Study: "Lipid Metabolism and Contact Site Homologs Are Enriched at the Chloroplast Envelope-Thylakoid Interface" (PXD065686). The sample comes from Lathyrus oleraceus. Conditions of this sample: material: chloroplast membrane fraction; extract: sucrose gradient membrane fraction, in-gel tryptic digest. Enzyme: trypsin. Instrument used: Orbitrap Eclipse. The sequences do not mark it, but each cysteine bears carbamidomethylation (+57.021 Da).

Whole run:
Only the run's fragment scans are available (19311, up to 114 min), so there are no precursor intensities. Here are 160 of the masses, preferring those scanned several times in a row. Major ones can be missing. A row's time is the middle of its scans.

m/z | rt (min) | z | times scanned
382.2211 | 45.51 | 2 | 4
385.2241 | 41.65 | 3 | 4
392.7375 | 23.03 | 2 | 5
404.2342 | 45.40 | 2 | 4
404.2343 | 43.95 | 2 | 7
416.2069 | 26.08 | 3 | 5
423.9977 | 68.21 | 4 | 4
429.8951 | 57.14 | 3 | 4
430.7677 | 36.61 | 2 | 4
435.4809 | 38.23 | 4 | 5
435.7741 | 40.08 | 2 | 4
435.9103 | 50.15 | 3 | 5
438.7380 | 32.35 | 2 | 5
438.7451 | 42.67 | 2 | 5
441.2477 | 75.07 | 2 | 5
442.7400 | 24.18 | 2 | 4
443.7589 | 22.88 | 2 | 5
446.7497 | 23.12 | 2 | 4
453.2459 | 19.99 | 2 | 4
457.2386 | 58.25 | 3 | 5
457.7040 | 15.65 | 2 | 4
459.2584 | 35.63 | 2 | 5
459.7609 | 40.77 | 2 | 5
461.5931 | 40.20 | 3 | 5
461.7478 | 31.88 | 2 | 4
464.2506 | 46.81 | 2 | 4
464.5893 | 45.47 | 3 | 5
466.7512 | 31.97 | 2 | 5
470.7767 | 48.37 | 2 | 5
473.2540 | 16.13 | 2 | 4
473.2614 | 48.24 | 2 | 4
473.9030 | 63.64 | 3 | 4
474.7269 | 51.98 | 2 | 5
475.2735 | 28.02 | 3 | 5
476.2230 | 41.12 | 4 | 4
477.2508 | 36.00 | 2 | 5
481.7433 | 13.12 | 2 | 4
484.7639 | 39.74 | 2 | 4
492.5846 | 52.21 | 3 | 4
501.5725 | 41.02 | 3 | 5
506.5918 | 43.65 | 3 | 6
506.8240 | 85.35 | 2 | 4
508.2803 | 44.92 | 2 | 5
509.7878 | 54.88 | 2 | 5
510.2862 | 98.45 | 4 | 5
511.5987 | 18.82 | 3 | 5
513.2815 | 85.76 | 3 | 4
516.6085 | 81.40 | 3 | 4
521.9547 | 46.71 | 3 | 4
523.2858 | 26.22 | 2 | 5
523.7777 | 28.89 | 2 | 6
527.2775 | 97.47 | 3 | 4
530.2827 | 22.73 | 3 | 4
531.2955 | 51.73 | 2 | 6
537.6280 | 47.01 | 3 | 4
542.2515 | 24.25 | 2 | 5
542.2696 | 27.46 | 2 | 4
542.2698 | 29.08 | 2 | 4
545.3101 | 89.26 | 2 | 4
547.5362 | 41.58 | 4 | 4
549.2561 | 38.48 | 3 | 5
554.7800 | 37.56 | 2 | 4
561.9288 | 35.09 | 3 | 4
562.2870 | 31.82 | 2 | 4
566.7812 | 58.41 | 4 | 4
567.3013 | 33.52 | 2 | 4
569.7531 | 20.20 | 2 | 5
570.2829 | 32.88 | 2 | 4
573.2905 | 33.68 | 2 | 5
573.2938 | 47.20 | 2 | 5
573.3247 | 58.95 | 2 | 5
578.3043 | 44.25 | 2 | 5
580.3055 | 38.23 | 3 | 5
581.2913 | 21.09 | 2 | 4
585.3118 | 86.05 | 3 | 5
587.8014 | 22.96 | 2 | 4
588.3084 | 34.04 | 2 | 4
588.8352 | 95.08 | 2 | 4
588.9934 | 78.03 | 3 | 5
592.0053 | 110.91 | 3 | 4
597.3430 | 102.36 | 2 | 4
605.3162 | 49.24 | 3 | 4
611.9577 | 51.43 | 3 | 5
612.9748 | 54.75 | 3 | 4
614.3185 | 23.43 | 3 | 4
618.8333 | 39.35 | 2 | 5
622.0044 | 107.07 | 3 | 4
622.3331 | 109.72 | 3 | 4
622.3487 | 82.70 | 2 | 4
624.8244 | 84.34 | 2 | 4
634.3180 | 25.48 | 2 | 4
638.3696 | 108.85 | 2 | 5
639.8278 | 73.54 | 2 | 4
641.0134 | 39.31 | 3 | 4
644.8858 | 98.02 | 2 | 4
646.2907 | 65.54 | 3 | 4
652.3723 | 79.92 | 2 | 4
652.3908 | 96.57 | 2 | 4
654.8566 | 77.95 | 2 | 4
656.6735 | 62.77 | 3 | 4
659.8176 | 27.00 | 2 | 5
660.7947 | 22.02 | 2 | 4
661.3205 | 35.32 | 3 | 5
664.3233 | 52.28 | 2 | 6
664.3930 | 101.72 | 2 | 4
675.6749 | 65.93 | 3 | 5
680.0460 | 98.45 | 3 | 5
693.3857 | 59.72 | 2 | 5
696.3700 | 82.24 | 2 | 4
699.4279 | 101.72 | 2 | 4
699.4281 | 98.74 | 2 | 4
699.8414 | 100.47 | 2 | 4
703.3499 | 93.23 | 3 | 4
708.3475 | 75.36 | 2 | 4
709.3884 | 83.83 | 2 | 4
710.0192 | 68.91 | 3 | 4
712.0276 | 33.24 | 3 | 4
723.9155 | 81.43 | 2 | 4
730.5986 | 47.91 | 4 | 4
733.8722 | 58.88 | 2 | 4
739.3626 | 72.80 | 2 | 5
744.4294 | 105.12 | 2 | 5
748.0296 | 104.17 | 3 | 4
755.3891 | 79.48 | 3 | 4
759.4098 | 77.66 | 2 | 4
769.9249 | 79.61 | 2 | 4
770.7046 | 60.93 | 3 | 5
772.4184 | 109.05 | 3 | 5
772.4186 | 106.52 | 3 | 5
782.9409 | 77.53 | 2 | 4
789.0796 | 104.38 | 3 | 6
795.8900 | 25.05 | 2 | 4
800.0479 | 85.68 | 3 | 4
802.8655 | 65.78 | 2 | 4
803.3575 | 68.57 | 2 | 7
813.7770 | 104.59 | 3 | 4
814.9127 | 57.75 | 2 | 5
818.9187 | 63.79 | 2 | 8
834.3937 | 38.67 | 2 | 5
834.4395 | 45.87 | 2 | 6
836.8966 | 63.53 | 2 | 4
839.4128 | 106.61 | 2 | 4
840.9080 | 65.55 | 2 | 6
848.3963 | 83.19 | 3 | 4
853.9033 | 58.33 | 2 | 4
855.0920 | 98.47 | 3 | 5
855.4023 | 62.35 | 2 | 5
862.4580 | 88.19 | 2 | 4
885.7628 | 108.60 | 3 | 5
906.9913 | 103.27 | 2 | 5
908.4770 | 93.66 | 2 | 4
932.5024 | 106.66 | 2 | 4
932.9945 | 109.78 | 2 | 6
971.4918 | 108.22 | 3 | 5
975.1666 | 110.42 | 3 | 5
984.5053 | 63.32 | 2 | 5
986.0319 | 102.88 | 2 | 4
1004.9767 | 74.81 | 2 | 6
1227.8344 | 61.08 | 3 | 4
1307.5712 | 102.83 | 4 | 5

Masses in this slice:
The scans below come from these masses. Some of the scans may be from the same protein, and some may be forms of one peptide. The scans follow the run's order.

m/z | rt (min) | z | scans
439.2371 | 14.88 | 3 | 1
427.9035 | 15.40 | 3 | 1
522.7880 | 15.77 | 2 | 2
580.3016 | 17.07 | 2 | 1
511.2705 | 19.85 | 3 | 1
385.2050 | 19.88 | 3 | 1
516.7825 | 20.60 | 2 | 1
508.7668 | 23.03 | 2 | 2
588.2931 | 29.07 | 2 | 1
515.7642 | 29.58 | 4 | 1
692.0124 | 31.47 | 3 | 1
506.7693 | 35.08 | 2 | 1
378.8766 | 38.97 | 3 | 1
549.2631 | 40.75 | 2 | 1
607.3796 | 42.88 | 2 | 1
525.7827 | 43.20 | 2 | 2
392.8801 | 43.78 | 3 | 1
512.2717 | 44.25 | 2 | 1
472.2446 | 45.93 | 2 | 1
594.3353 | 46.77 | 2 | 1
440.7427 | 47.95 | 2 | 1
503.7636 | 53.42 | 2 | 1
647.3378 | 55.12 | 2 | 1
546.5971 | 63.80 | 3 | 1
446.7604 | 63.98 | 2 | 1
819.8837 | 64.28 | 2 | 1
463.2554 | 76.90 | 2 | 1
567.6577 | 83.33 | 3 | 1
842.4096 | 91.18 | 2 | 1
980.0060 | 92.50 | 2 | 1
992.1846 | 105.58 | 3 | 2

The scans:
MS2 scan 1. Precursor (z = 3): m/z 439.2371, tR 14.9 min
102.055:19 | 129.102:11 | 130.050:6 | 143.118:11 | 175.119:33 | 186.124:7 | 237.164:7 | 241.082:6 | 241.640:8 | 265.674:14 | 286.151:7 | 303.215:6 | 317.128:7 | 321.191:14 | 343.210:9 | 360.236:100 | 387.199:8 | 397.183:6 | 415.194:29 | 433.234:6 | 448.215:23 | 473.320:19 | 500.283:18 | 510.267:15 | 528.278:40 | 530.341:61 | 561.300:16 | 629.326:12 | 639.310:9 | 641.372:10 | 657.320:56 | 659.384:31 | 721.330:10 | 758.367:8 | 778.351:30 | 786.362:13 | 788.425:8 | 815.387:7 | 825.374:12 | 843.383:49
Leading candidate: EREIEEGIGKR
P(correct): 99%
Fragment annotation:
y1	175.119
y2	303.215
y3	360.236
y4	473.320
y4^2	237.164
y5	530.341
y5^2	265.674
y6	659.384
y7	788.425
b2	286.151
b3	415.194
b4	528.278
b5	657.320
b6	786.362
b7	843.383
y3-17	343.210
y6-18	641.372
y6-18^2	321.191
b3-18	397.183
b4-18	510.267
b5-18	639.310
b7-18	825.374
a1	102.055
a3	387.199
a4	500.283
a5	629.326
a6	758.367
a7	815.387
precursor-18^3	433.234
GK internal	186.124

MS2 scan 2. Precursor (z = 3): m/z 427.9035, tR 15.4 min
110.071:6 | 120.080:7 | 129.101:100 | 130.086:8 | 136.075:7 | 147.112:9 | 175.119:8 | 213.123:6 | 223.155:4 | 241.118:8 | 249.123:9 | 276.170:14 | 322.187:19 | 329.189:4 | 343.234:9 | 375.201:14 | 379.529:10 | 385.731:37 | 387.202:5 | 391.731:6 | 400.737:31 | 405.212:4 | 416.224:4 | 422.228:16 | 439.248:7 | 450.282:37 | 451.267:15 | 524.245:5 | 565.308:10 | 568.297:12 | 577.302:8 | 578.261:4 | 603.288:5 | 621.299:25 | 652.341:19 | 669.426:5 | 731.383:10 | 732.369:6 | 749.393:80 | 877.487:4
Leading candidate: KEFKPSDFRK
P(correct): 99%
Fragment annotation:
y1	147.112
y3	450.282
y4	565.308
y5	652.341
y6	749.393
y6^2	375.201
y7	877.487
y7^2	439.248
y9^2	577.302
b3	405.212
b9^2	568.297
y1-18	129.101
y1-17	130.086
y6-18	731.383
y6-17	732.369
b2-17	241.118
b3-18	387.202
precursor-17^3	422.228
FK internal	276.170
PSDFR internal	603.288
F immonium	120.080

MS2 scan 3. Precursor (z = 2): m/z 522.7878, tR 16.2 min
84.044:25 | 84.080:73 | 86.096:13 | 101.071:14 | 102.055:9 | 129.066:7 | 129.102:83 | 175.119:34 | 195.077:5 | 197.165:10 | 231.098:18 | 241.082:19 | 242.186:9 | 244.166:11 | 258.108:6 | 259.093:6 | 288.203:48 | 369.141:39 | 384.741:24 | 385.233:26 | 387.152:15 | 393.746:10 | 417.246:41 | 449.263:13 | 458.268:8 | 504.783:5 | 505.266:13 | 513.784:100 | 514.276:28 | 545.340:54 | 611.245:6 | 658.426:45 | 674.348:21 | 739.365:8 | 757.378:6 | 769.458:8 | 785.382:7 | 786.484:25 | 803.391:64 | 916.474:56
Leading candidate: EEQLKEIR
P(correct): 99%
Fragment annotation:
y1	175.119
y2	288.203
y3	417.246
y4	545.340
y5	658.426
y6	786.484
y6^2	393.746
y7^2	458.268
b2	259.093
b3	387.152
b6	757.378
y6-17	769.458
y6-18^2	384.741
y6-17^2	385.233
y7-18^2	449.263
b2-18	241.082
b3-18	369.141
b6-18	739.365
a1	102.055
a2	231.098
precursor-18^2	513.784
precursor-17^2	514.276
LK internal	242.186
EQ internal	258.108
E-18 immonium	84.044
K-17 immonium	84.080
L/I immonium	86.096
Q immonium	101.071

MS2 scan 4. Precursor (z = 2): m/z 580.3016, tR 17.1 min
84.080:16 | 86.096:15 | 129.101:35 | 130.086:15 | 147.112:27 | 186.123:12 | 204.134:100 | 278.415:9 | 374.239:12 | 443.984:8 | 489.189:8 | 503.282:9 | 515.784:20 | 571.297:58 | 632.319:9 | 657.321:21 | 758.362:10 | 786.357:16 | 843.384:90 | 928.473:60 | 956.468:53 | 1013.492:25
Compared with scan 1, the neutral mass is about 156.10 Da lighter. Recurring here: scan 1's b5, b6 and b7. Shifted by that mass: scan 1's y2 to 147.112 (y1 here), y3 to 204.134 (y2 here), y5 to 374.239 (y4 here), y6 to 503.282 (y5 here), y7 to 632.319 (y6 here).
Leading candidate: EREIEEGIGK
P(correct): 99%
Fragment annotation:
y1	147.112
y2	204.134
y4	374.239
y5	503.282
y6	632.319
y9^2	515.784
b5	657.321
b6	786.357
b7	843.384
b8	956.468
b9	1013.492
y1-18	129.101
y1-17	130.086
y2-18	186.123
a8	928.473
precursor-18^2	571.297
K-17 immonium	84.080
L/I immonium	86.096

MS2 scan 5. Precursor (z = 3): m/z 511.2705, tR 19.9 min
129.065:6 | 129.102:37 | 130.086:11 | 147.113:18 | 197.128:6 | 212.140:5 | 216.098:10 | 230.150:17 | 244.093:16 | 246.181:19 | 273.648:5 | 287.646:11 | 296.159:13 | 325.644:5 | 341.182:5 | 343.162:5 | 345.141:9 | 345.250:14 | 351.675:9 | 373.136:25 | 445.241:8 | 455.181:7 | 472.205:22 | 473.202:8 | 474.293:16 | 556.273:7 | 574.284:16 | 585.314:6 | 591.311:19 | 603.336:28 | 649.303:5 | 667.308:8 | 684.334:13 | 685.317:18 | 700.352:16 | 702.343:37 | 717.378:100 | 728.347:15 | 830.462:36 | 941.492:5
Leading candidate: TKTNEQINEEVVK
P(correct): 99%
Fragment annotation:
y1	147.113
y2	246.181
y3	345.250
y4	474.293
y5	603.336
y6	717.378
y7	830.462
b2	230.150
b4	445.241
b5	574.284
b5^2	287.646
b6	702.343
b6^2	351.675
y1-18	129.102
y1-17	130.086
y6-17	700.352
y8-17	941.492
b2-18	212.140
b5-18	556.273
b6-18	684.334
b6-17	685.317
b6-17^2	343.162
TN internal	216.098
NE internal	244.093
TNE internal	345.141
NEE internal	373.136
NEEV internal	472.205
TNEQ internal	473.202

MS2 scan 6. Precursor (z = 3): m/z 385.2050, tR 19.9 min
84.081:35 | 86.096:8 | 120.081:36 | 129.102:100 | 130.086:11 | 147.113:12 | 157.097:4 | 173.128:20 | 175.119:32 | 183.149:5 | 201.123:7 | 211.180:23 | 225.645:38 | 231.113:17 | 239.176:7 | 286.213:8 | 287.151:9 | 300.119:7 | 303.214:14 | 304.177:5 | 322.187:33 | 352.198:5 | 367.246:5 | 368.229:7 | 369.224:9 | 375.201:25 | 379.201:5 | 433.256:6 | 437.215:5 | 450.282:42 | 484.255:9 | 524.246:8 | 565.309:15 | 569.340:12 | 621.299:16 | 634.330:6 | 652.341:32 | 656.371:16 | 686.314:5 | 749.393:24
Compared with scan 2, the neutral mass is about 128.10 Da lighter. The peaks in common include that scan's y1, y3, y4, y5, y6 and y6^2.
Leading candidate: EFKPSDFRK
P(correct): 99%
Fragment annotation:
y1	147.113
y2	303.214
y3	450.282
y3^2	225.645
y4	565.309
y5	652.341
y6	749.393
y6^2	375.201
y1-18	129.102
y1-17	130.086
y3-17	433.256
y5-18	634.330
b4-18	484.255
b6-18	686.314
precursor-18^3	379.201
PSD internal	300.119
FR internal	304.177
K-17 immonium	84.081
F immonium	120.081

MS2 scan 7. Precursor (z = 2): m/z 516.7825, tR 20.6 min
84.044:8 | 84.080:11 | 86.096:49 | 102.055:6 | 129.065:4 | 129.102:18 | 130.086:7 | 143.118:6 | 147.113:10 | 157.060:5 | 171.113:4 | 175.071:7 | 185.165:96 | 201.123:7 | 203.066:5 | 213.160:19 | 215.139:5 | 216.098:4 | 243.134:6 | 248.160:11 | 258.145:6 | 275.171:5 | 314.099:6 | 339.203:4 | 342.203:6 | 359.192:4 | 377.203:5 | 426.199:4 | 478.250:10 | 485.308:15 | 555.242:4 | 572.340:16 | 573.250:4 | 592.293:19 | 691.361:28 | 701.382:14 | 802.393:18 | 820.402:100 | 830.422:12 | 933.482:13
Leading candidate: VIEVNTETK
P(correct): 99%
Fragment annotation:
y1	147.113
y2	248.160
y3	377.203
y4	478.250
y5	592.293
y6	691.361
y7	820.402
y8	933.482
b2	213.160
b3	342.203
y1-18	129.102
y1-17	130.086
y3-18	359.192
y7-18	802.393
a2	185.165
IE-28 internal	215.139
NT internal	216.098
IE internal	243.134
E-18 immonium	84.044
K-17 immonium	84.080
L/I immonium	86.096
E immonium	102.055

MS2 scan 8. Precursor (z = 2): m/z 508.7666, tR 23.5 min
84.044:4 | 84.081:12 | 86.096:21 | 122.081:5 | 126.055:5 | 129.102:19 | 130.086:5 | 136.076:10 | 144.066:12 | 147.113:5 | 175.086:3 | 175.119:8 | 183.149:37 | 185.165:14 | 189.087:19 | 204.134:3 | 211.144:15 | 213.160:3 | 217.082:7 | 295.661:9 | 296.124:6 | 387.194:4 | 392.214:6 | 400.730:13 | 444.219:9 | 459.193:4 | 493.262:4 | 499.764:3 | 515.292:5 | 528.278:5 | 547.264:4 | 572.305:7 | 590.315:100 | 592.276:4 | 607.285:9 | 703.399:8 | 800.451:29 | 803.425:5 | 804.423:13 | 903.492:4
Leading candidate: DTPLPTTSGK
P(correct): 99%
Fragment annotation:
y1	147.113
y2	204.134
y4	392.214
y5	493.262
y6	590.315
y6^2	295.661
y7	703.399
y8	800.451
y8^2	400.730
b2	217.082
y1-18	129.102
y1-17	130.086
y6-18	572.305
b3-18	296.124
a2	189.087
precursor-18^2	499.764
PL-28 internal	183.149
PL internal	211.144
K-17 immonium	84.081
L/I immonium	86.096

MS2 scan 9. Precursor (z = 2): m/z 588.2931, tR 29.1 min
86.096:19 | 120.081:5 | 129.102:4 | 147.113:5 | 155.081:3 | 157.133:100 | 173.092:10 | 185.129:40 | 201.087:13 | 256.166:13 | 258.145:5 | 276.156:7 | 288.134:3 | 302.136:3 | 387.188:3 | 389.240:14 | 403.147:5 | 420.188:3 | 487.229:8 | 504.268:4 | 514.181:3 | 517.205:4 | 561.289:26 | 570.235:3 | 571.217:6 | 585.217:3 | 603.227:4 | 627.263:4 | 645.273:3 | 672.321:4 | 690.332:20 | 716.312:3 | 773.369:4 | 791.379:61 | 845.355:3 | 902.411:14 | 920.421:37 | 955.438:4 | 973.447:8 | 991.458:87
Leading candidate: ALAETEGDLEK
P(correct): 99%
Fragment annotation:
y1	147.113
y2	276.156
y3	389.240
y4	504.268
y5	561.289
y6	690.332
y7	791.379
y8	920.421
y9	991.458
b2	185.129
b3	256.166
b7	672.321
y1-18	129.102
y2-18	258.145
y7-18	773.369
y7-18^2	387.188
y8-18	902.411
y9-18	973.447
y9-18^2	487.229
a2	157.133
AE-28 internal	173.092
AE internal	201.087
AET internal	302.136
TEGD internal	403.147
L/I immonium	86.096

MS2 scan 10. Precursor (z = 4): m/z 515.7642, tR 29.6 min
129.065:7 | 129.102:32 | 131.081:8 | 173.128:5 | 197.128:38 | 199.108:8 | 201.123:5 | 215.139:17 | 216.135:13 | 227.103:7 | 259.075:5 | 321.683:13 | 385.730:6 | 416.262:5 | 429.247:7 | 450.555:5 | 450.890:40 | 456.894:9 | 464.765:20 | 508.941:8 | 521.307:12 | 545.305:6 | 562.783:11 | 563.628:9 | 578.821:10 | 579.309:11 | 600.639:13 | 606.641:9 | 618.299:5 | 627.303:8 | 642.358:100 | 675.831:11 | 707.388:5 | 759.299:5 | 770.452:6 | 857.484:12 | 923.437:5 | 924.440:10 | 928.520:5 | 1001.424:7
Leading candidate: EIEM[Oxidation]QKEDLASKPEQIR
P(correct): 99%
Fragment annotation:
y3	416.262
y4	545.305
y5	642.358
y5^2	321.683
y6	770.452
y6^2	385.730
y7	857.484
y7^2	429.247
y8	928.520
y8^2	464.765
y9^2	521.307
y10^2	578.821
y12^2	707.388
y14^3	563.628
y15^3	606.641
b8-18	1001.424
a2	215.139
PE-28 internal	199.108
SK internal	216.135
PE internal	227.103

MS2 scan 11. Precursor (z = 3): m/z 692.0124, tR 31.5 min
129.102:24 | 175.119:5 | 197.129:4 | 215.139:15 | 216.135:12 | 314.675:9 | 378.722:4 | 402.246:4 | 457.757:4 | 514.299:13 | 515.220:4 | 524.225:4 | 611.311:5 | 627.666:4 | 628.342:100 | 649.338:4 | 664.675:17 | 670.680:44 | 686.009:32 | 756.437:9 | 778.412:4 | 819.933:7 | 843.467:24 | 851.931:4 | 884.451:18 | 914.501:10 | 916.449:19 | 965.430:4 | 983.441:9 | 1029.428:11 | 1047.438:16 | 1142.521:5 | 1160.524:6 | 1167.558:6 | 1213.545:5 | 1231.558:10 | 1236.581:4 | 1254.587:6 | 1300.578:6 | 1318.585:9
Leading candidate: ELEM[Oxidation]QREDLASKPENIR
P(correct): 99%
Fragment annotation:
y1	175.119
y3	402.246
y5	628.342
y5^2	314.675
y6	756.437
y6^2	378.722
y7	843.467
y8	914.501
y8^2	457.757
y9^2	514.299
y13^2	778.412
y14^2	851.931
y15^2	916.449
b8	1047.438
b8^2	524.225
b9	1160.524
b10	1231.558
b11	1318.585
y5-17	611.311
y14-64^2	819.933
y15-64^2	884.451
b8-64	983.441
b8-18	1029.428
b8-18^2	515.220
b9-18	1142.521
b10-64	1167.558
b10-18	1213.545
b11-18	1300.578
a2	215.139
precursor-64^3	670.680
precursor-18^3	686.009
SK internal	216.135

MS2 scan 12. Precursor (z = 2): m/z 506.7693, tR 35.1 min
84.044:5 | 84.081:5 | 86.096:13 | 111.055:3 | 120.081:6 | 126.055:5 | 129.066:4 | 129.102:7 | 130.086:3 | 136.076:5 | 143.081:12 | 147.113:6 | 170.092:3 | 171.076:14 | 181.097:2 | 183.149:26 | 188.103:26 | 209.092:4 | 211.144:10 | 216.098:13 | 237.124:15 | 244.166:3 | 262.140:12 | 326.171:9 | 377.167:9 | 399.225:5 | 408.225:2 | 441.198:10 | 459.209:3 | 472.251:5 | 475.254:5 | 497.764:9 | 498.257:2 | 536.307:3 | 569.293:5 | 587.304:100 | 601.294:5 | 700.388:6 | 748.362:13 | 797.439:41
Leading candidate: NTPIPIDDK
P(correct): 99%
Fragment annotation:
y1	147.113
y2	262.140
y3	377.167
y5	587.304
y6	700.388
y7	797.439
y7^2	399.225
b2	216.098
y1-18	129.102
y1-17	130.086
y5-18	569.293
b4-18	408.225
a2	188.103
precursor-18^2	497.764
precursor-17^2	498.257
PI-28 internal	183.149
PI internal	211.144
PID internal	326.171
PIDD internal	441.198
PIPID internal	536.307
K-17 immonium	84.081
L/I immonium	86.096

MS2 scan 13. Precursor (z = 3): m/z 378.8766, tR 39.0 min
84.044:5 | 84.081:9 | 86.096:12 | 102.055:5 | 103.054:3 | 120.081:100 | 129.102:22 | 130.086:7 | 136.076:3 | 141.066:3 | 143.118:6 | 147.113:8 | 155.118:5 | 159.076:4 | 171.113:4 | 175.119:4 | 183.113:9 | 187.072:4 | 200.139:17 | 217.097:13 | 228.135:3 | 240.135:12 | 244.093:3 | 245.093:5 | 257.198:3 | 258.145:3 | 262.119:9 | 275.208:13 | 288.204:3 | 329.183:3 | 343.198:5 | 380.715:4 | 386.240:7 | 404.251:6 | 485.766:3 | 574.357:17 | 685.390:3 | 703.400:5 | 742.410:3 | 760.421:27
Leading candidate: FNLGEGLEKK
P(correct): 99%
Fragment annotation:
y1	147.113
y2	275.208
y3	404.251
y5	574.357
y6	703.400
y7	760.421
y7^2	380.715
b2	262.119
y1-18	129.102
y1-17	130.086
y2-18	257.198
y3-18	386.240
y6-18	685.390
y6-18^2	343.198
y7-18	742.410
y9-17^2	485.766
b2-17	245.093
LG-28 internal	143.118
GE-28 internal	159.076
LG internal	171.113
GE internal	187.072
NL-28 internal	200.139
NL internal	228.135
EK-18 internal	240.135
GEG internal	244.093
EK internal	258.145
E-18 immonium	84.044
K-17 immonium	84.081
L/I immonium	86.096
E immonium	102.055
F immonium	120.081

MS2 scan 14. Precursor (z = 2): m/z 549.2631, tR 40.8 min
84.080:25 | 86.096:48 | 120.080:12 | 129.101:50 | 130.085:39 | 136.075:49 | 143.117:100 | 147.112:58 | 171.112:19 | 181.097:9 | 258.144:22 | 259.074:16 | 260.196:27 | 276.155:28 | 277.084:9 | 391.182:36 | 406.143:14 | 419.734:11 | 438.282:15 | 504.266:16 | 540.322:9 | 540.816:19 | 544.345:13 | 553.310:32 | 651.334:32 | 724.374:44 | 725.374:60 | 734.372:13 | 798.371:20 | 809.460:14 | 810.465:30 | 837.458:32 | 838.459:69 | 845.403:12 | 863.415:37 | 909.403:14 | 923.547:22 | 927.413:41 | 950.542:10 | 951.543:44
Leading candidate: AVEM[Oxidation]FIDEK
P(correct): 99%
Fragment annotation:
y1	147.112
y2	276.155
y3	391.182
y4	504.266
y5	651.334
y6	798.371
y7	927.413
b2	171.112
y1-18	129.101
y1-17	130.085
y2-18	258.144
y6-64	734.372
y7-64	863.415
y7-18	909.403
a2	143.117
EM[Oxidation]-18 internal	259.074
EM[Oxidation] internal	277.084
K-17 immonium	84.080
L/I immonium	86.096
F immonium	120.080
Another precursor seems to contribute: RAPIDGNLLK (2+, m/z 548.83): y2 260.196, b4 438.282, y5 544.345, b5 553.310, b7 724.374, b8 837.458, b9 950.542

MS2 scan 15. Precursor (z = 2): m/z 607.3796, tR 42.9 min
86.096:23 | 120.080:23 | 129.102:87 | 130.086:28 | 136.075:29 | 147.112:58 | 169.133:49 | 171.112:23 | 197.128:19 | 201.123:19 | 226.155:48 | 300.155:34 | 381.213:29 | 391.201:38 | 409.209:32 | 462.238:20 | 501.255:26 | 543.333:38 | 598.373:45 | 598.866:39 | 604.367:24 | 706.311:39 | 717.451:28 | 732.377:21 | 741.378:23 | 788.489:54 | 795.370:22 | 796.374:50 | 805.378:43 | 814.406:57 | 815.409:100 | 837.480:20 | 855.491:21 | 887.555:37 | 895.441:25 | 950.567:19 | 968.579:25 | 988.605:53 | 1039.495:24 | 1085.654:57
Leading candidate: KPTVAISASLVK
P(correct): 99%
Fragment annotation:
y1	147.112
y6	604.367
y7	717.451
y8	788.489
y9	887.555
y10	988.605
y11	1085.654
y11^2	543.333
b2	226.155
b9	855.491
b10	968.579
y1-18	129.102
y1-17	130.086
b9-18	837.480
b10-18	950.567
precursor-18^2	598.373
precursor-17^2	598.866
VA internal	171.112
TV internal	201.123
L/I immonium	86.096

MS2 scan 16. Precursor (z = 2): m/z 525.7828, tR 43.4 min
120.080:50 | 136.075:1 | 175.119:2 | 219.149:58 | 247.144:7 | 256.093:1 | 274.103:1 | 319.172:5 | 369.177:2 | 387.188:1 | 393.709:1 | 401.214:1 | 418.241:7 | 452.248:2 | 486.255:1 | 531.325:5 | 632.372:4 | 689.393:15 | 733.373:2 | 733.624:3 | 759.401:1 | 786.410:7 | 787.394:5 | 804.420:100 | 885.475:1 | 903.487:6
Leading candidate: FVDSQSVLR
P(correct): 99%
Fragment annotation:
y1	175.119
y6	689.393
y7	804.420
y8	903.487
y8^2	452.248
b2	247.144
y7-18	786.410
y7-17	787.394
y7-18^2	393.709
y8-18	885.475
a2	219.149
F immonium	120.080

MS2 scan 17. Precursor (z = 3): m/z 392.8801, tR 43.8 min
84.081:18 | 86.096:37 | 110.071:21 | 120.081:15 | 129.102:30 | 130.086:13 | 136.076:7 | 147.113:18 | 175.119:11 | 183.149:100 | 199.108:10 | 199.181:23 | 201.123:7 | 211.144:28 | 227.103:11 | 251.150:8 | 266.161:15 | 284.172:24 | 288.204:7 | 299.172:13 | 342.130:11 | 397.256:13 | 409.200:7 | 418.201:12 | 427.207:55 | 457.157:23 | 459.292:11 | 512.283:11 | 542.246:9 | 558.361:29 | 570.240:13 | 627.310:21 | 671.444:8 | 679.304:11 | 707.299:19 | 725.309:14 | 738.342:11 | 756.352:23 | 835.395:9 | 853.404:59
Leading candidate: LPLPEDDLHK
P(correct): 99%
Fragment annotation:
y1	147.113
y2	284.172
y3	397.256
y4	512.283
y5	627.310
y6	756.352
y7	853.404
y7^2	427.207
b2	211.144
y1-18	129.102
y1-17	130.086
y2-18	266.161
y6-18	738.342
y7-18	835.395
y7-18^2	418.201
a2	183.149
PE-28 internal	199.108
PE internal	227.103
LH internal	251.150
PED internal	342.130
PEDD internal	457.157
PEDDL internal	570.240
PEDDLH internal	707.299
K-17 immonium	84.081
L/I immonium	86.096
H immonium	110.071

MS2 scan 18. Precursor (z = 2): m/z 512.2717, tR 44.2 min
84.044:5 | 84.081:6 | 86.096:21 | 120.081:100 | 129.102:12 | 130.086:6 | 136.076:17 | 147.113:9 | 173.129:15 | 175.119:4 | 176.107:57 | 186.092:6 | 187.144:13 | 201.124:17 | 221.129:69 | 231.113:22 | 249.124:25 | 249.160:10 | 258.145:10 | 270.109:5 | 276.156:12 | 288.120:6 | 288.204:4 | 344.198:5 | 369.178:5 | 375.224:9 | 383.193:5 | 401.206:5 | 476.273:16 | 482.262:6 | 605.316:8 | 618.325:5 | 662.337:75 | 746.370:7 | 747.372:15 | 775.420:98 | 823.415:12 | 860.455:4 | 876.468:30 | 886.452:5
Leading candidate: FTLGETVEK
P(correct): 99%
Fragment annotation:
y1	147.113
y2	276.156
y3	375.224
y4	476.273
y5	605.316
y6	662.337
y7	775.420
y8	876.468
b2	249.124
y1-18	129.102
y1-17	130.086
y2-18	258.145
b2-18	231.113
b3-18	344.198
a2	221.129
TV-28 internal	173.129
TV internal	201.124
GET-18 internal	270.109
GET internal	288.120
TLGE internal	401.206
E-18 immonium	84.044
K-17 immonium	84.081
L/I immonium	86.096
F immonium	120.081

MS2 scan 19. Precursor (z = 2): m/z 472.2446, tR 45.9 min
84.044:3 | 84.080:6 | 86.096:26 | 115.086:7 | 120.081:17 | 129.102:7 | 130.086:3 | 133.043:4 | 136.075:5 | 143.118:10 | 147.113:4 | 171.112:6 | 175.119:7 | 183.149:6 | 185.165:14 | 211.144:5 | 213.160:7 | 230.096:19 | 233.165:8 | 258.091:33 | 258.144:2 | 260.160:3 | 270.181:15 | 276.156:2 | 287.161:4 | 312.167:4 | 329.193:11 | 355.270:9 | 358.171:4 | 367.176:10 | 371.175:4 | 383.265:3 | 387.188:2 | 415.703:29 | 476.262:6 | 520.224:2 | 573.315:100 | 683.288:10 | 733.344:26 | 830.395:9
Leading candidate: IPCPFPGR
P(correct): 99%
Fragment annotation:
y1	175.119
y3	329.193
y4	476.262
y5	573.315
y5^2	287.161
y6	733.344
y6^2	367.176
y7	830.395
y7^2	415.703
b2	211.144
b3	371.175
y3-17	312.167
a2	183.149
PC-28 internal	230.096
PC internal	258.091
L/I immonium	86.096
F immonium	120.081
C(cam) immonium	133.043

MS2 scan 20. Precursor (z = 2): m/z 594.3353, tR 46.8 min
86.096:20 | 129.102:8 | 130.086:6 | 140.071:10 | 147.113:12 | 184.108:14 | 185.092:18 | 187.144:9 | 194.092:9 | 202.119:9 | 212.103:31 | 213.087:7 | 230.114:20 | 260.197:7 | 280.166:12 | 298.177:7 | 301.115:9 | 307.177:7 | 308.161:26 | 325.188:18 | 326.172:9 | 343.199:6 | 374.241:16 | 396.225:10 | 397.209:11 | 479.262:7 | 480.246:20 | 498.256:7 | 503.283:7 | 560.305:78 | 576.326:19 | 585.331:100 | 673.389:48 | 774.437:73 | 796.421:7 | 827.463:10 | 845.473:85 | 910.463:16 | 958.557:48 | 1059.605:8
Leading candidate: QTIATIGENIK
P(correct): 99%
Fragment annotation:
y1	147.113
y2	260.197
y3	374.241
y4	503.283
y5	560.305
y6	673.389
y7	774.437
y8	845.473
y9	958.557
y10	1059.605
b2	230.114
b3	343.199
y1-18	129.102
y1-17	130.086
y8-18	827.463
b2-18	212.103
b2-17	213.087
b3-18	325.188
b3-17	326.172
b4-18	396.225
b4-17	397.209
b5-17	498.256
b8-18	796.421
b9-18	910.463
a2	202.119
precursor-18^2	585.331
GEN internal	301.115
L/I immonium	86.096

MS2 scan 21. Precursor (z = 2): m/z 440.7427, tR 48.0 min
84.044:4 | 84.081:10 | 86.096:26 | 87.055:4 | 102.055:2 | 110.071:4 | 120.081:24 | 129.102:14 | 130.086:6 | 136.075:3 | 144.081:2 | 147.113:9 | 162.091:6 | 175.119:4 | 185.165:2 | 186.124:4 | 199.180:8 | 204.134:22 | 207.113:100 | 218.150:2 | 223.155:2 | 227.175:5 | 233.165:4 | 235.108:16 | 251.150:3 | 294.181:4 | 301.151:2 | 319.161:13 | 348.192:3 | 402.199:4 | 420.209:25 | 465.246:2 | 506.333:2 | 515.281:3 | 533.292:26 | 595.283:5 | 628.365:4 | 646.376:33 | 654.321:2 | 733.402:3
Leading candidate: no reliable match

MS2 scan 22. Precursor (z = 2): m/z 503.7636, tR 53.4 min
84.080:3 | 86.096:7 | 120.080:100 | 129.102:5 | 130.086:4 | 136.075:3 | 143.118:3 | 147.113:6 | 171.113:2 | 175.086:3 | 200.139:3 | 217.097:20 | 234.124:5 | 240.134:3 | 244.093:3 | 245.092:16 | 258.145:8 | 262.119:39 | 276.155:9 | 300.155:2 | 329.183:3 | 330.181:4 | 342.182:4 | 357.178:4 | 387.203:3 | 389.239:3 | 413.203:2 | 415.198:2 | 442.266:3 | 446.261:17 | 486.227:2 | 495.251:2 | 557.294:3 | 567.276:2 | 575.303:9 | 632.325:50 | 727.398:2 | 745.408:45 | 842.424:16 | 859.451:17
Compared with scan 13, this peptide measures about 128.10 Da lighter. Shared peaks include that scan's b2 and y1. Moved by the same mass: scan 13's y3 to 276.155 (y2 here), y5 to 446.261 (y4 here), y6 to 575.303 (y5 here), y7 to 632.325 (y6 here).
Leading candidate: FNLGEGLEK
P(correct): 99%
Fragment annotation:
y1	147.113
y2	276.155
y3	389.239
y4	446.261
y5	575.303
y6	632.325
y7	745.408
y8	859.451
b2	262.119
y1-18	129.102
y1-17	130.086
y2-18	258.145
y5-18	557.294
y7-18	727.398
y8-17	842.424
b2-17	245.092
b4-17	415.198
a2	234.124
precursor-17^2	495.251
LG-28 internal	143.118
LG internal	171.113
GEG internal	244.093
LGE internal	300.155
LGEG internal	357.178
K-17 immonium	84.080
L/I immonium	86.096
F immonium	120.080

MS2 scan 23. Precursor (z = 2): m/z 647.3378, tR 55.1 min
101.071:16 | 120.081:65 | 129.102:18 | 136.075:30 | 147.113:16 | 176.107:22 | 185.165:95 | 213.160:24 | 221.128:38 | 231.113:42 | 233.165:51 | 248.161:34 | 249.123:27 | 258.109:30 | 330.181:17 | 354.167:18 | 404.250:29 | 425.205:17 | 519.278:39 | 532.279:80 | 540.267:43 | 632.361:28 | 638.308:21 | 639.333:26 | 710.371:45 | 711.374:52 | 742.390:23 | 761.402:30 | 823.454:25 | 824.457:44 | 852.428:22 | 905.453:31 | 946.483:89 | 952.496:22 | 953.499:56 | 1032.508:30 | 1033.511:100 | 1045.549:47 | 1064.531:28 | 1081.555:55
Leading candidate: FTVGQELN[Deamidated]GTVK
P(correct): 98%
Fragment annotation:
y1	147.113
y4	404.250
y5	519.278
y6	632.361
y7	761.402
y9	946.483
y10	1045.549
b2	249.123
y1-18	129.102
b2-18	231.113
b3-18	330.181
a2	221.128
Q immonium	101.071
F immonium	120.081

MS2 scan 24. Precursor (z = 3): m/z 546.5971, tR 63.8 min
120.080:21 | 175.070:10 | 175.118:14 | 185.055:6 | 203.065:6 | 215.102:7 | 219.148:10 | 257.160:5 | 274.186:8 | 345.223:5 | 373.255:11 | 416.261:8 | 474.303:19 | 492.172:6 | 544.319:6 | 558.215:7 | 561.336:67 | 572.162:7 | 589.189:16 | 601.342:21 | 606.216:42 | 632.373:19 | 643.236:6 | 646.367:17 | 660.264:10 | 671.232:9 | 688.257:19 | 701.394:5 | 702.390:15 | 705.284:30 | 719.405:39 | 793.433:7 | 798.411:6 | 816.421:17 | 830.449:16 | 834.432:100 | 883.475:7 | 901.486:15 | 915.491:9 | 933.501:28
Leading candidate: FDDNNVVDSASTVVR
P(correct): 99%
Fragment annotation:
y1	175.118
y2	274.186
y3	373.255
y4	474.303
y5	561.336
y6	632.373
y7	719.405
y8	834.432
y9	933.501
b4	492.172
b5	606.216
b6	705.284
y2-17	257.160
y7-18	701.394
y8-18	816.421
y9-18	915.491
b5-17	589.189
b6-17	688.257
VD internal	215.102
F immonium	120.080
Another precursor seems to contribute: DSSTVFVAGATGQAGIR (3+, m/z 546.28): b2 203.065, y3 345.223, y4 416.261, y5 544.319, y6 601.342, y7 702.390, y9 830.449, y10 901.486

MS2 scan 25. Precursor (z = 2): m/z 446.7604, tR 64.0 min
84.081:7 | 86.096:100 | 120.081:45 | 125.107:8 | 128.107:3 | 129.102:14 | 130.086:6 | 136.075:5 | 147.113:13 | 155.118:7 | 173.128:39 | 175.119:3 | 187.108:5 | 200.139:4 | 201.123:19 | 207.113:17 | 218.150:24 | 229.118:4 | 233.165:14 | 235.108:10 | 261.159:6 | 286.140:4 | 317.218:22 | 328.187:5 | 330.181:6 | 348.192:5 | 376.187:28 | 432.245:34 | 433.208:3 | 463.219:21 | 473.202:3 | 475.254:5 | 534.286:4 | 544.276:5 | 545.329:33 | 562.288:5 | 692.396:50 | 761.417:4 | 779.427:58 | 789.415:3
Leading candidate: LSFIDVAK
P(correct): 99%
Fragment annotation:
y1	147.113
y2	218.150
y3	317.218
y4	432.245
y5	545.329
y6	692.396
y7	779.427
b2	201.123
b3	348.192
y1-18	129.102
y1-17	130.086
y2-18	200.139
y7-18	761.417
b3-18	330.181
a2	173.128
SF-28 internal	207.113
ID internal	229.118
FI-28 internal	233.165
SF internal	235.108
FI internal	261.159
DVA internal	286.140
IDV internal	328.187
FID internal	376.187
SFID internal	463.219
FIDV internal	475.254
K-17 immonium	84.081
L/I immonium	86.096
F immonium	120.081

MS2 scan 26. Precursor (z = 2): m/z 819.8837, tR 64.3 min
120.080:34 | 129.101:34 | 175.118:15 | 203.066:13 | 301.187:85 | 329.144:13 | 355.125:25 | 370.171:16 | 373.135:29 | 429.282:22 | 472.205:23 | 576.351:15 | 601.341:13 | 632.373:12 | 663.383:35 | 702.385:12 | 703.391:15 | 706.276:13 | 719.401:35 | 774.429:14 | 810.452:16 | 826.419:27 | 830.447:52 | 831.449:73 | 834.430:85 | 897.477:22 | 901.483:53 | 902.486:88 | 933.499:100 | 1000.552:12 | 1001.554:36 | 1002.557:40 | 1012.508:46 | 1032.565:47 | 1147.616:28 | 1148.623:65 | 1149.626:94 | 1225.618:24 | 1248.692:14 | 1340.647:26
Compared with scan 24, this peptide measures about 0.98 Da heavier. Recurring here: that scan's y1, y6, y7, y8 and y9.
Leading candidate: FDDN[Deamidated]NVVDSASTVVR
P(correct): 55%
Next best: FDDNN[Deamidated]VVDSASTVVR (35%)
These differ only in where the modification sits.
Fragment annotation, assuming the first:
y1	175.118
y6	632.373
y7	719.401
y8	834.430
y9	933.499
y10	1032.565
N[Deamidated]NV internal	329.144
F immonium	120.080

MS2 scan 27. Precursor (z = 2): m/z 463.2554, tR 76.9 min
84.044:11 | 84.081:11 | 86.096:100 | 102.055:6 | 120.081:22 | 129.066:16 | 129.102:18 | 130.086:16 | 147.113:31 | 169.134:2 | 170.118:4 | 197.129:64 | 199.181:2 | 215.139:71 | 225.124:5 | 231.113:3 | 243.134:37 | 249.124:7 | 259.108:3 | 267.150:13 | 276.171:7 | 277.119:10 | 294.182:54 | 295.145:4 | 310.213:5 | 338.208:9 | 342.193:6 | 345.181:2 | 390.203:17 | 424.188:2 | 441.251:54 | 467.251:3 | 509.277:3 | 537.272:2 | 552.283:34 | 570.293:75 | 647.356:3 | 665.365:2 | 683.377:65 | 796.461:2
Leading candidate: EIIEFFK
P(correct): 99%
Fragment annotation:
y1	147.113
y2	294.182
y3	441.251
y4	570.293
y5	683.377
y5^2	342.193
y6	796.461
b2	243.134
y1-18	129.102
y1-17	130.086
y2-18	276.171
y4-18	552.283
y5-18	665.365
b2-18	225.124
b3-18	338.208
b4-18	467.251
a1	102.055
a2	215.139
EF-28 internal	249.124
EF-18 internal	259.108
FF-28 internal	267.150
EF internal	277.119
FF internal	295.145
IEF internal	390.203
EFF internal	424.188
IEFF internal	537.272
E-18 immonium	84.044
K-17 immonium	84.081
L/I immonium	86.096
F immonium	120.081

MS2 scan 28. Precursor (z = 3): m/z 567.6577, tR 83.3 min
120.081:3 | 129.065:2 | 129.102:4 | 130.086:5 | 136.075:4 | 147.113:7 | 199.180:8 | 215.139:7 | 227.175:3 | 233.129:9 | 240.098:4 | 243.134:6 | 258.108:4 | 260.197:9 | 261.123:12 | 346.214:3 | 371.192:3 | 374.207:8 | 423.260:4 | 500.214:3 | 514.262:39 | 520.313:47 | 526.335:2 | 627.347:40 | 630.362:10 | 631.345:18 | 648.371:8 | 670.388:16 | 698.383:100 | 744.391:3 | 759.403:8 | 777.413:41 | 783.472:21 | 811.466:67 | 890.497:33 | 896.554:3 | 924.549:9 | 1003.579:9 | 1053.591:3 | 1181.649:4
Leading candidate: RLEDLALLEQPYIK
P(correct): 99%
Fragment annotation:
y1	147.113
y2	260.197
y3	423.260
y4	520.313
y5	648.371
y6	777.413
y7	890.497
y8	1003.579
b4	514.262
b5	627.347
b6	698.383
b7	811.466
b8	924.549
b9	1053.591
b10	1181.649
y1-18	129.102
y1-17	130.086
y5-17	631.345
y6-18	759.403
a6	670.388
a7	783.472
a8	896.554
LL-28 internal	199.180
LE-28 internal	215.139
LL internal	227.175
PY-28 internal	233.129
EQ-18 internal	240.098
LE internal	243.134
EQ internal	258.108
PY internal	261.123
LEQ internal	371.192
PYI internal	374.207
Y immonium	136.075

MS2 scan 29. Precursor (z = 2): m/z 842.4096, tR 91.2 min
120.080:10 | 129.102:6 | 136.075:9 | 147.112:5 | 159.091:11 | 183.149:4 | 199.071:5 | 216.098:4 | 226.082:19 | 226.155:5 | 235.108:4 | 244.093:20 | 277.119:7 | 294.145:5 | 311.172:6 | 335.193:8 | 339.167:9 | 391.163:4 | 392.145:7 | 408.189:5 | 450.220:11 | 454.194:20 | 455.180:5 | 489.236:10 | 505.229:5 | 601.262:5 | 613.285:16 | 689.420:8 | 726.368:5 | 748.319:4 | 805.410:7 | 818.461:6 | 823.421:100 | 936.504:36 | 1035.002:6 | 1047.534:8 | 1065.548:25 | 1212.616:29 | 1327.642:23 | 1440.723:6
Leading candidate: ENLDFELPLYDSTK
P(correct): 99%
Fragment annotation:
y1	147.112
y3	335.193
y4	450.220
y5	613.285
y6	726.368
y7	823.421
y8	936.504
y9	1065.548
y10	1212.616
y11	1327.642
y12	1440.723
b2	244.093
b6	748.319
y1-18	129.102
y7-18	805.410
y9-18	1047.534
b2-18	226.082
b3-18	339.167
b4-18	454.194
b4-17	455.180
b5-18	601.262
a2	216.098
FE internal	277.119
DFE internal	392.145
PLYD internal	489.236
LDFE internal	505.229
F immonium	120.080
Y immonium	136.075

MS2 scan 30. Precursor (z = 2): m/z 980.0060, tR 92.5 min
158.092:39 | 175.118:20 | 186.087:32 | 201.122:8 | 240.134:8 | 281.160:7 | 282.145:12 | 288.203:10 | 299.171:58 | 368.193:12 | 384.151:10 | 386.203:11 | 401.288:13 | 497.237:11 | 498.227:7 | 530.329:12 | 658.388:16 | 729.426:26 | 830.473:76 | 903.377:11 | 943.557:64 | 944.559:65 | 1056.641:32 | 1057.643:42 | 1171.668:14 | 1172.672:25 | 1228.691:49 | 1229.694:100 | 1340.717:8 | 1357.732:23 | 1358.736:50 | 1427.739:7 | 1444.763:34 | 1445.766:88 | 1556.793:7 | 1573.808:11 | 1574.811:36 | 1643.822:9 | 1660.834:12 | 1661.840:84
Leading candidate: NALSESEGDIITAQELLR
P(correct): 99%
Fragment annotation:
y1	175.118
y2	288.203
y3	401.288
y4	530.329
y5	658.388
y6	729.426
y7	830.473
y8	943.557
y9	1056.641
y10	1171.668
y11	1228.691
y12	1357.732
y13	1444.763
y14	1573.808
y15	1660.834
b2	186.087
b3	299.171
b4	386.203
b9	903.377
y12-17	1340.717
y13-17	1427.739
y14-17	1556.793
y15-17	1643.822
b3-18	281.160
b3-17	282.145
b4-18	368.193
b5-18	497.237
a2	158.092
LS internal	201.122
y8 M+1	944.559
y9 M+1	1057.643

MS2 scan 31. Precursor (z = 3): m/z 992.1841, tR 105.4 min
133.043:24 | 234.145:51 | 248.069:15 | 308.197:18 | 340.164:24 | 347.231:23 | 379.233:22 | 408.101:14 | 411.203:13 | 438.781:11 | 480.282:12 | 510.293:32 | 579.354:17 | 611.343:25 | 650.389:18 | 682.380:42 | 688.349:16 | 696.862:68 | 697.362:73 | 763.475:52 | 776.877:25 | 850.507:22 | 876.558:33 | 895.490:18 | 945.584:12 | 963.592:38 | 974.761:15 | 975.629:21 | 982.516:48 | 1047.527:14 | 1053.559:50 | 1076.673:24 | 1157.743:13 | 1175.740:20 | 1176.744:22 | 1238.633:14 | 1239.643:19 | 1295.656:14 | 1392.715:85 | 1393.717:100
Leading candidate: LSPPLATGLILVSCCPGGQASNVATYISK
P(correct): 99%
Fragment annotation:
y2	234.145
y3	347.231
y4	510.293
y5	611.343
y6	682.380
y8	895.490
y9	982.516
y10	1053.559
y12	1238.633
y13	1295.656
y14	1392.715
y14^2	696.862
y15^2	776.877
b6	579.354
b9	850.507
b10	963.592
b11	1076.673
b12	1175.740
y14-17^2	688.349
b10-18	945.584
b12-18	1157.743
SC internal	248.069
PPL internal	308.197
PGGQ internal	340.164
PPLA internal	379.233
SCC internal	408.101
PPLAT internal	480.282
C(cam) immonium	133.043
y14^2 M+1	697.362
b12 M+1	1176.744
y12 M+1	1239.643
y14 M+1	1393.717

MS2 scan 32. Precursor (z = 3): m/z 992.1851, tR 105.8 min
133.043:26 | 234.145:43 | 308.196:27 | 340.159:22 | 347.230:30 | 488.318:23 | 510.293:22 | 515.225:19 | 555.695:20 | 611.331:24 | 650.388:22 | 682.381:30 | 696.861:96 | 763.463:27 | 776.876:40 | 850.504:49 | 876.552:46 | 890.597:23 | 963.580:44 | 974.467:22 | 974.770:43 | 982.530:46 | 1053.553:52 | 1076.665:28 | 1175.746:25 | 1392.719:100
Same precursor as scan 31 and at about the same time. The peaks in common include that scan's y4, y5, y6, y9, y10, y14, y14^2 and y15^2.
Leading candidate: LSPPLATGLILVSCCPGGQASNVATYISK
P(correct): 90%
Fragment annotation:
y2	234.145
y3	347.230
y4	510.293
y5	611.331
y6	682.381
y9	982.530
y10	1053.553
y14	1392.719
y14^2	696.861
y15^2	776.876
b9	850.504
b10	963.580
b11	1076.665
b12	1175.746
PPL internal	308.196
PGGQ internal	340.159
C(cam) immonium	133.043

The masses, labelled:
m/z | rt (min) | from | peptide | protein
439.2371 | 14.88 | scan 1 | EREIEEGIGKR | Large ribosomal subunit protein uL29c (A0A9D4ZW27)
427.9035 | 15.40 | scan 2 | KEFKPSDFRK | Large ribosomal subunit protein uL29c (A0A9D4ZW27)
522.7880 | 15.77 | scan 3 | EEQLKEIR | Large ribosomal subunit protein uL29c (A0A9D4ZW27)
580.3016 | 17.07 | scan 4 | EREIEEGIGK | Large ribosomal subunit protein uL29c (A0A9D4ZW27)
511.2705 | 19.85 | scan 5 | TKTNEQINEEVVK | Large ribosomal subunit protein uL29c (A0A9D4ZW27)
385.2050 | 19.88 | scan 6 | EFKPSDFRK | Large ribosomal subunit protein uL29c (A0A9D4ZW27)
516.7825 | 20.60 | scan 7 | VIEVNTETK | EFTS
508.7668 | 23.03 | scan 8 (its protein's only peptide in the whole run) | DTPLPTTSGK | RNase III domain-containing protein (A0A9D4X562) (rests on one peptide)
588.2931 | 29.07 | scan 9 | ALAETEGDLEK | EFTS
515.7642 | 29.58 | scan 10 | EIEM[Oxidation]QKEDLASKPEQIR | EFTS
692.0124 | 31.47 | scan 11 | ELEM[Oxidation]QREDLASKPENIR | EFTS
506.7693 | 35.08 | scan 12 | NTPIPIDDK | Sodium/pyruvate cotransporter bass2 (A0A9D5ALA9)
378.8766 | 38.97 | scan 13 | FNLGEGLEKK | EFTS
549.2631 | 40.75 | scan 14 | AVEM[Oxidation]FIDEK | 1-deoxy-D-xylulose-5-phosphate reductoisomerase (A0A9D4XDR1)
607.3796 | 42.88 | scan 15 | KPTVAISASLVK | EFTS
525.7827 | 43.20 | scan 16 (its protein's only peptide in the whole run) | FVDSQSVLR | E2 ubiquitin-conjugating enzyme (A0A9D5BES8) (rests on one peptide)
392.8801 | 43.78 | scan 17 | LPLPEDDLHK | Coenzyme Q-binding protein COQ10 START domain-containing protein (A0A9D4VIV4)
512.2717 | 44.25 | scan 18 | FTLGETVEK | EFTS
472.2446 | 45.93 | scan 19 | IPCPFPGR | Coenzyme Q-binding protein COQ10 START domain-containing protein (A0A9D4VIV4)
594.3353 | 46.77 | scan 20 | QTIATIGENIK | EFTS
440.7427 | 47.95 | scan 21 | unknown | -
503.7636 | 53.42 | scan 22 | FNLGEGLEK | EFTS
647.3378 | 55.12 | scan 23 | FTVGQELN[Deamidated]GTVK | EFTS
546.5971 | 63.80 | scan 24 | FDDNNVVDSASTVVR | Nuclear transport factor 2 domain-containing protein (A0A9D4Y338)
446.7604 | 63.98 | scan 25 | LSFIDVAK | Fe-S cluster assembly factor HCF101, chloroplastic (A0A9D5BE76)
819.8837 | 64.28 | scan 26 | FDDN[Deamidated]NVVDSASTVVR (site uncertain) | Nuclear transport factor 2 domain-containing protein (A0A9D4Y338)
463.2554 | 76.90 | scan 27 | EIIEFFK | Nuclear transport factor 2 domain-containing protein (A0A9D4Y338)
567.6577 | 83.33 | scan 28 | RLEDLALLEQPYIK | EFTS
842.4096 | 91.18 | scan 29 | ENLDFELPLYDSTK | lycopene beta-cyclase (A0A9D4XTR3)
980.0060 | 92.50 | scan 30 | NALSESEGDIITAQELLR | EFTS
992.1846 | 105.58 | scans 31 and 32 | LSPPLATGLILVSCCPGGQASNVATYISK | Sodium/pyruvate cotransporter bass2 (A0A9D5ALA9)

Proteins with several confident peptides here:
- Scans 1, 2, 3, 4, 5 and 6: 6 peptides of Large ribosomal subunit protein uL29c (KIW84_071468, A0A9D4ZW27). These scans cover residues 57-77, 93-102 and 116-126 of its 166 residues.
- Scans 7, 9, 10, 11, 13, 15, 18, 20, 22, 23, 28 and 30: 12 peptides of Elongation factor Ts, mitochondrial (EFTS, A0A9D4YQ80). These scans cover residues 199-207, 250-261, 620-637, 720-736, 747-760, 772-782, 789-798, 835-846, 862-872, 961-977 and 1030-1038 of its 1044 residues.
- Scans 12, 31 and 32: 2 peptides of Sodium/pyruvate cotransporter bass2 (KIW84_041444, A0A9D5ALA9). These scans cover residues 192-220 and 403-411 of its 416 residues.
- Scans 17 and 19: 2 peptides of Coenzyme Q-binding protein COQ10 START domain-containing protein (KIW84_071213, A0A9D4VIV4). These scans cover residues 127-134 and 245-254 of its 714 residues.
- Scans 24, 26 and 27: 2 peptides of Nuclear transport factor 2 domain-containing protein (KIW84_035797, A0A9D4Y338). These scans cover residues 67-81 and 119-125 of its 221 residues.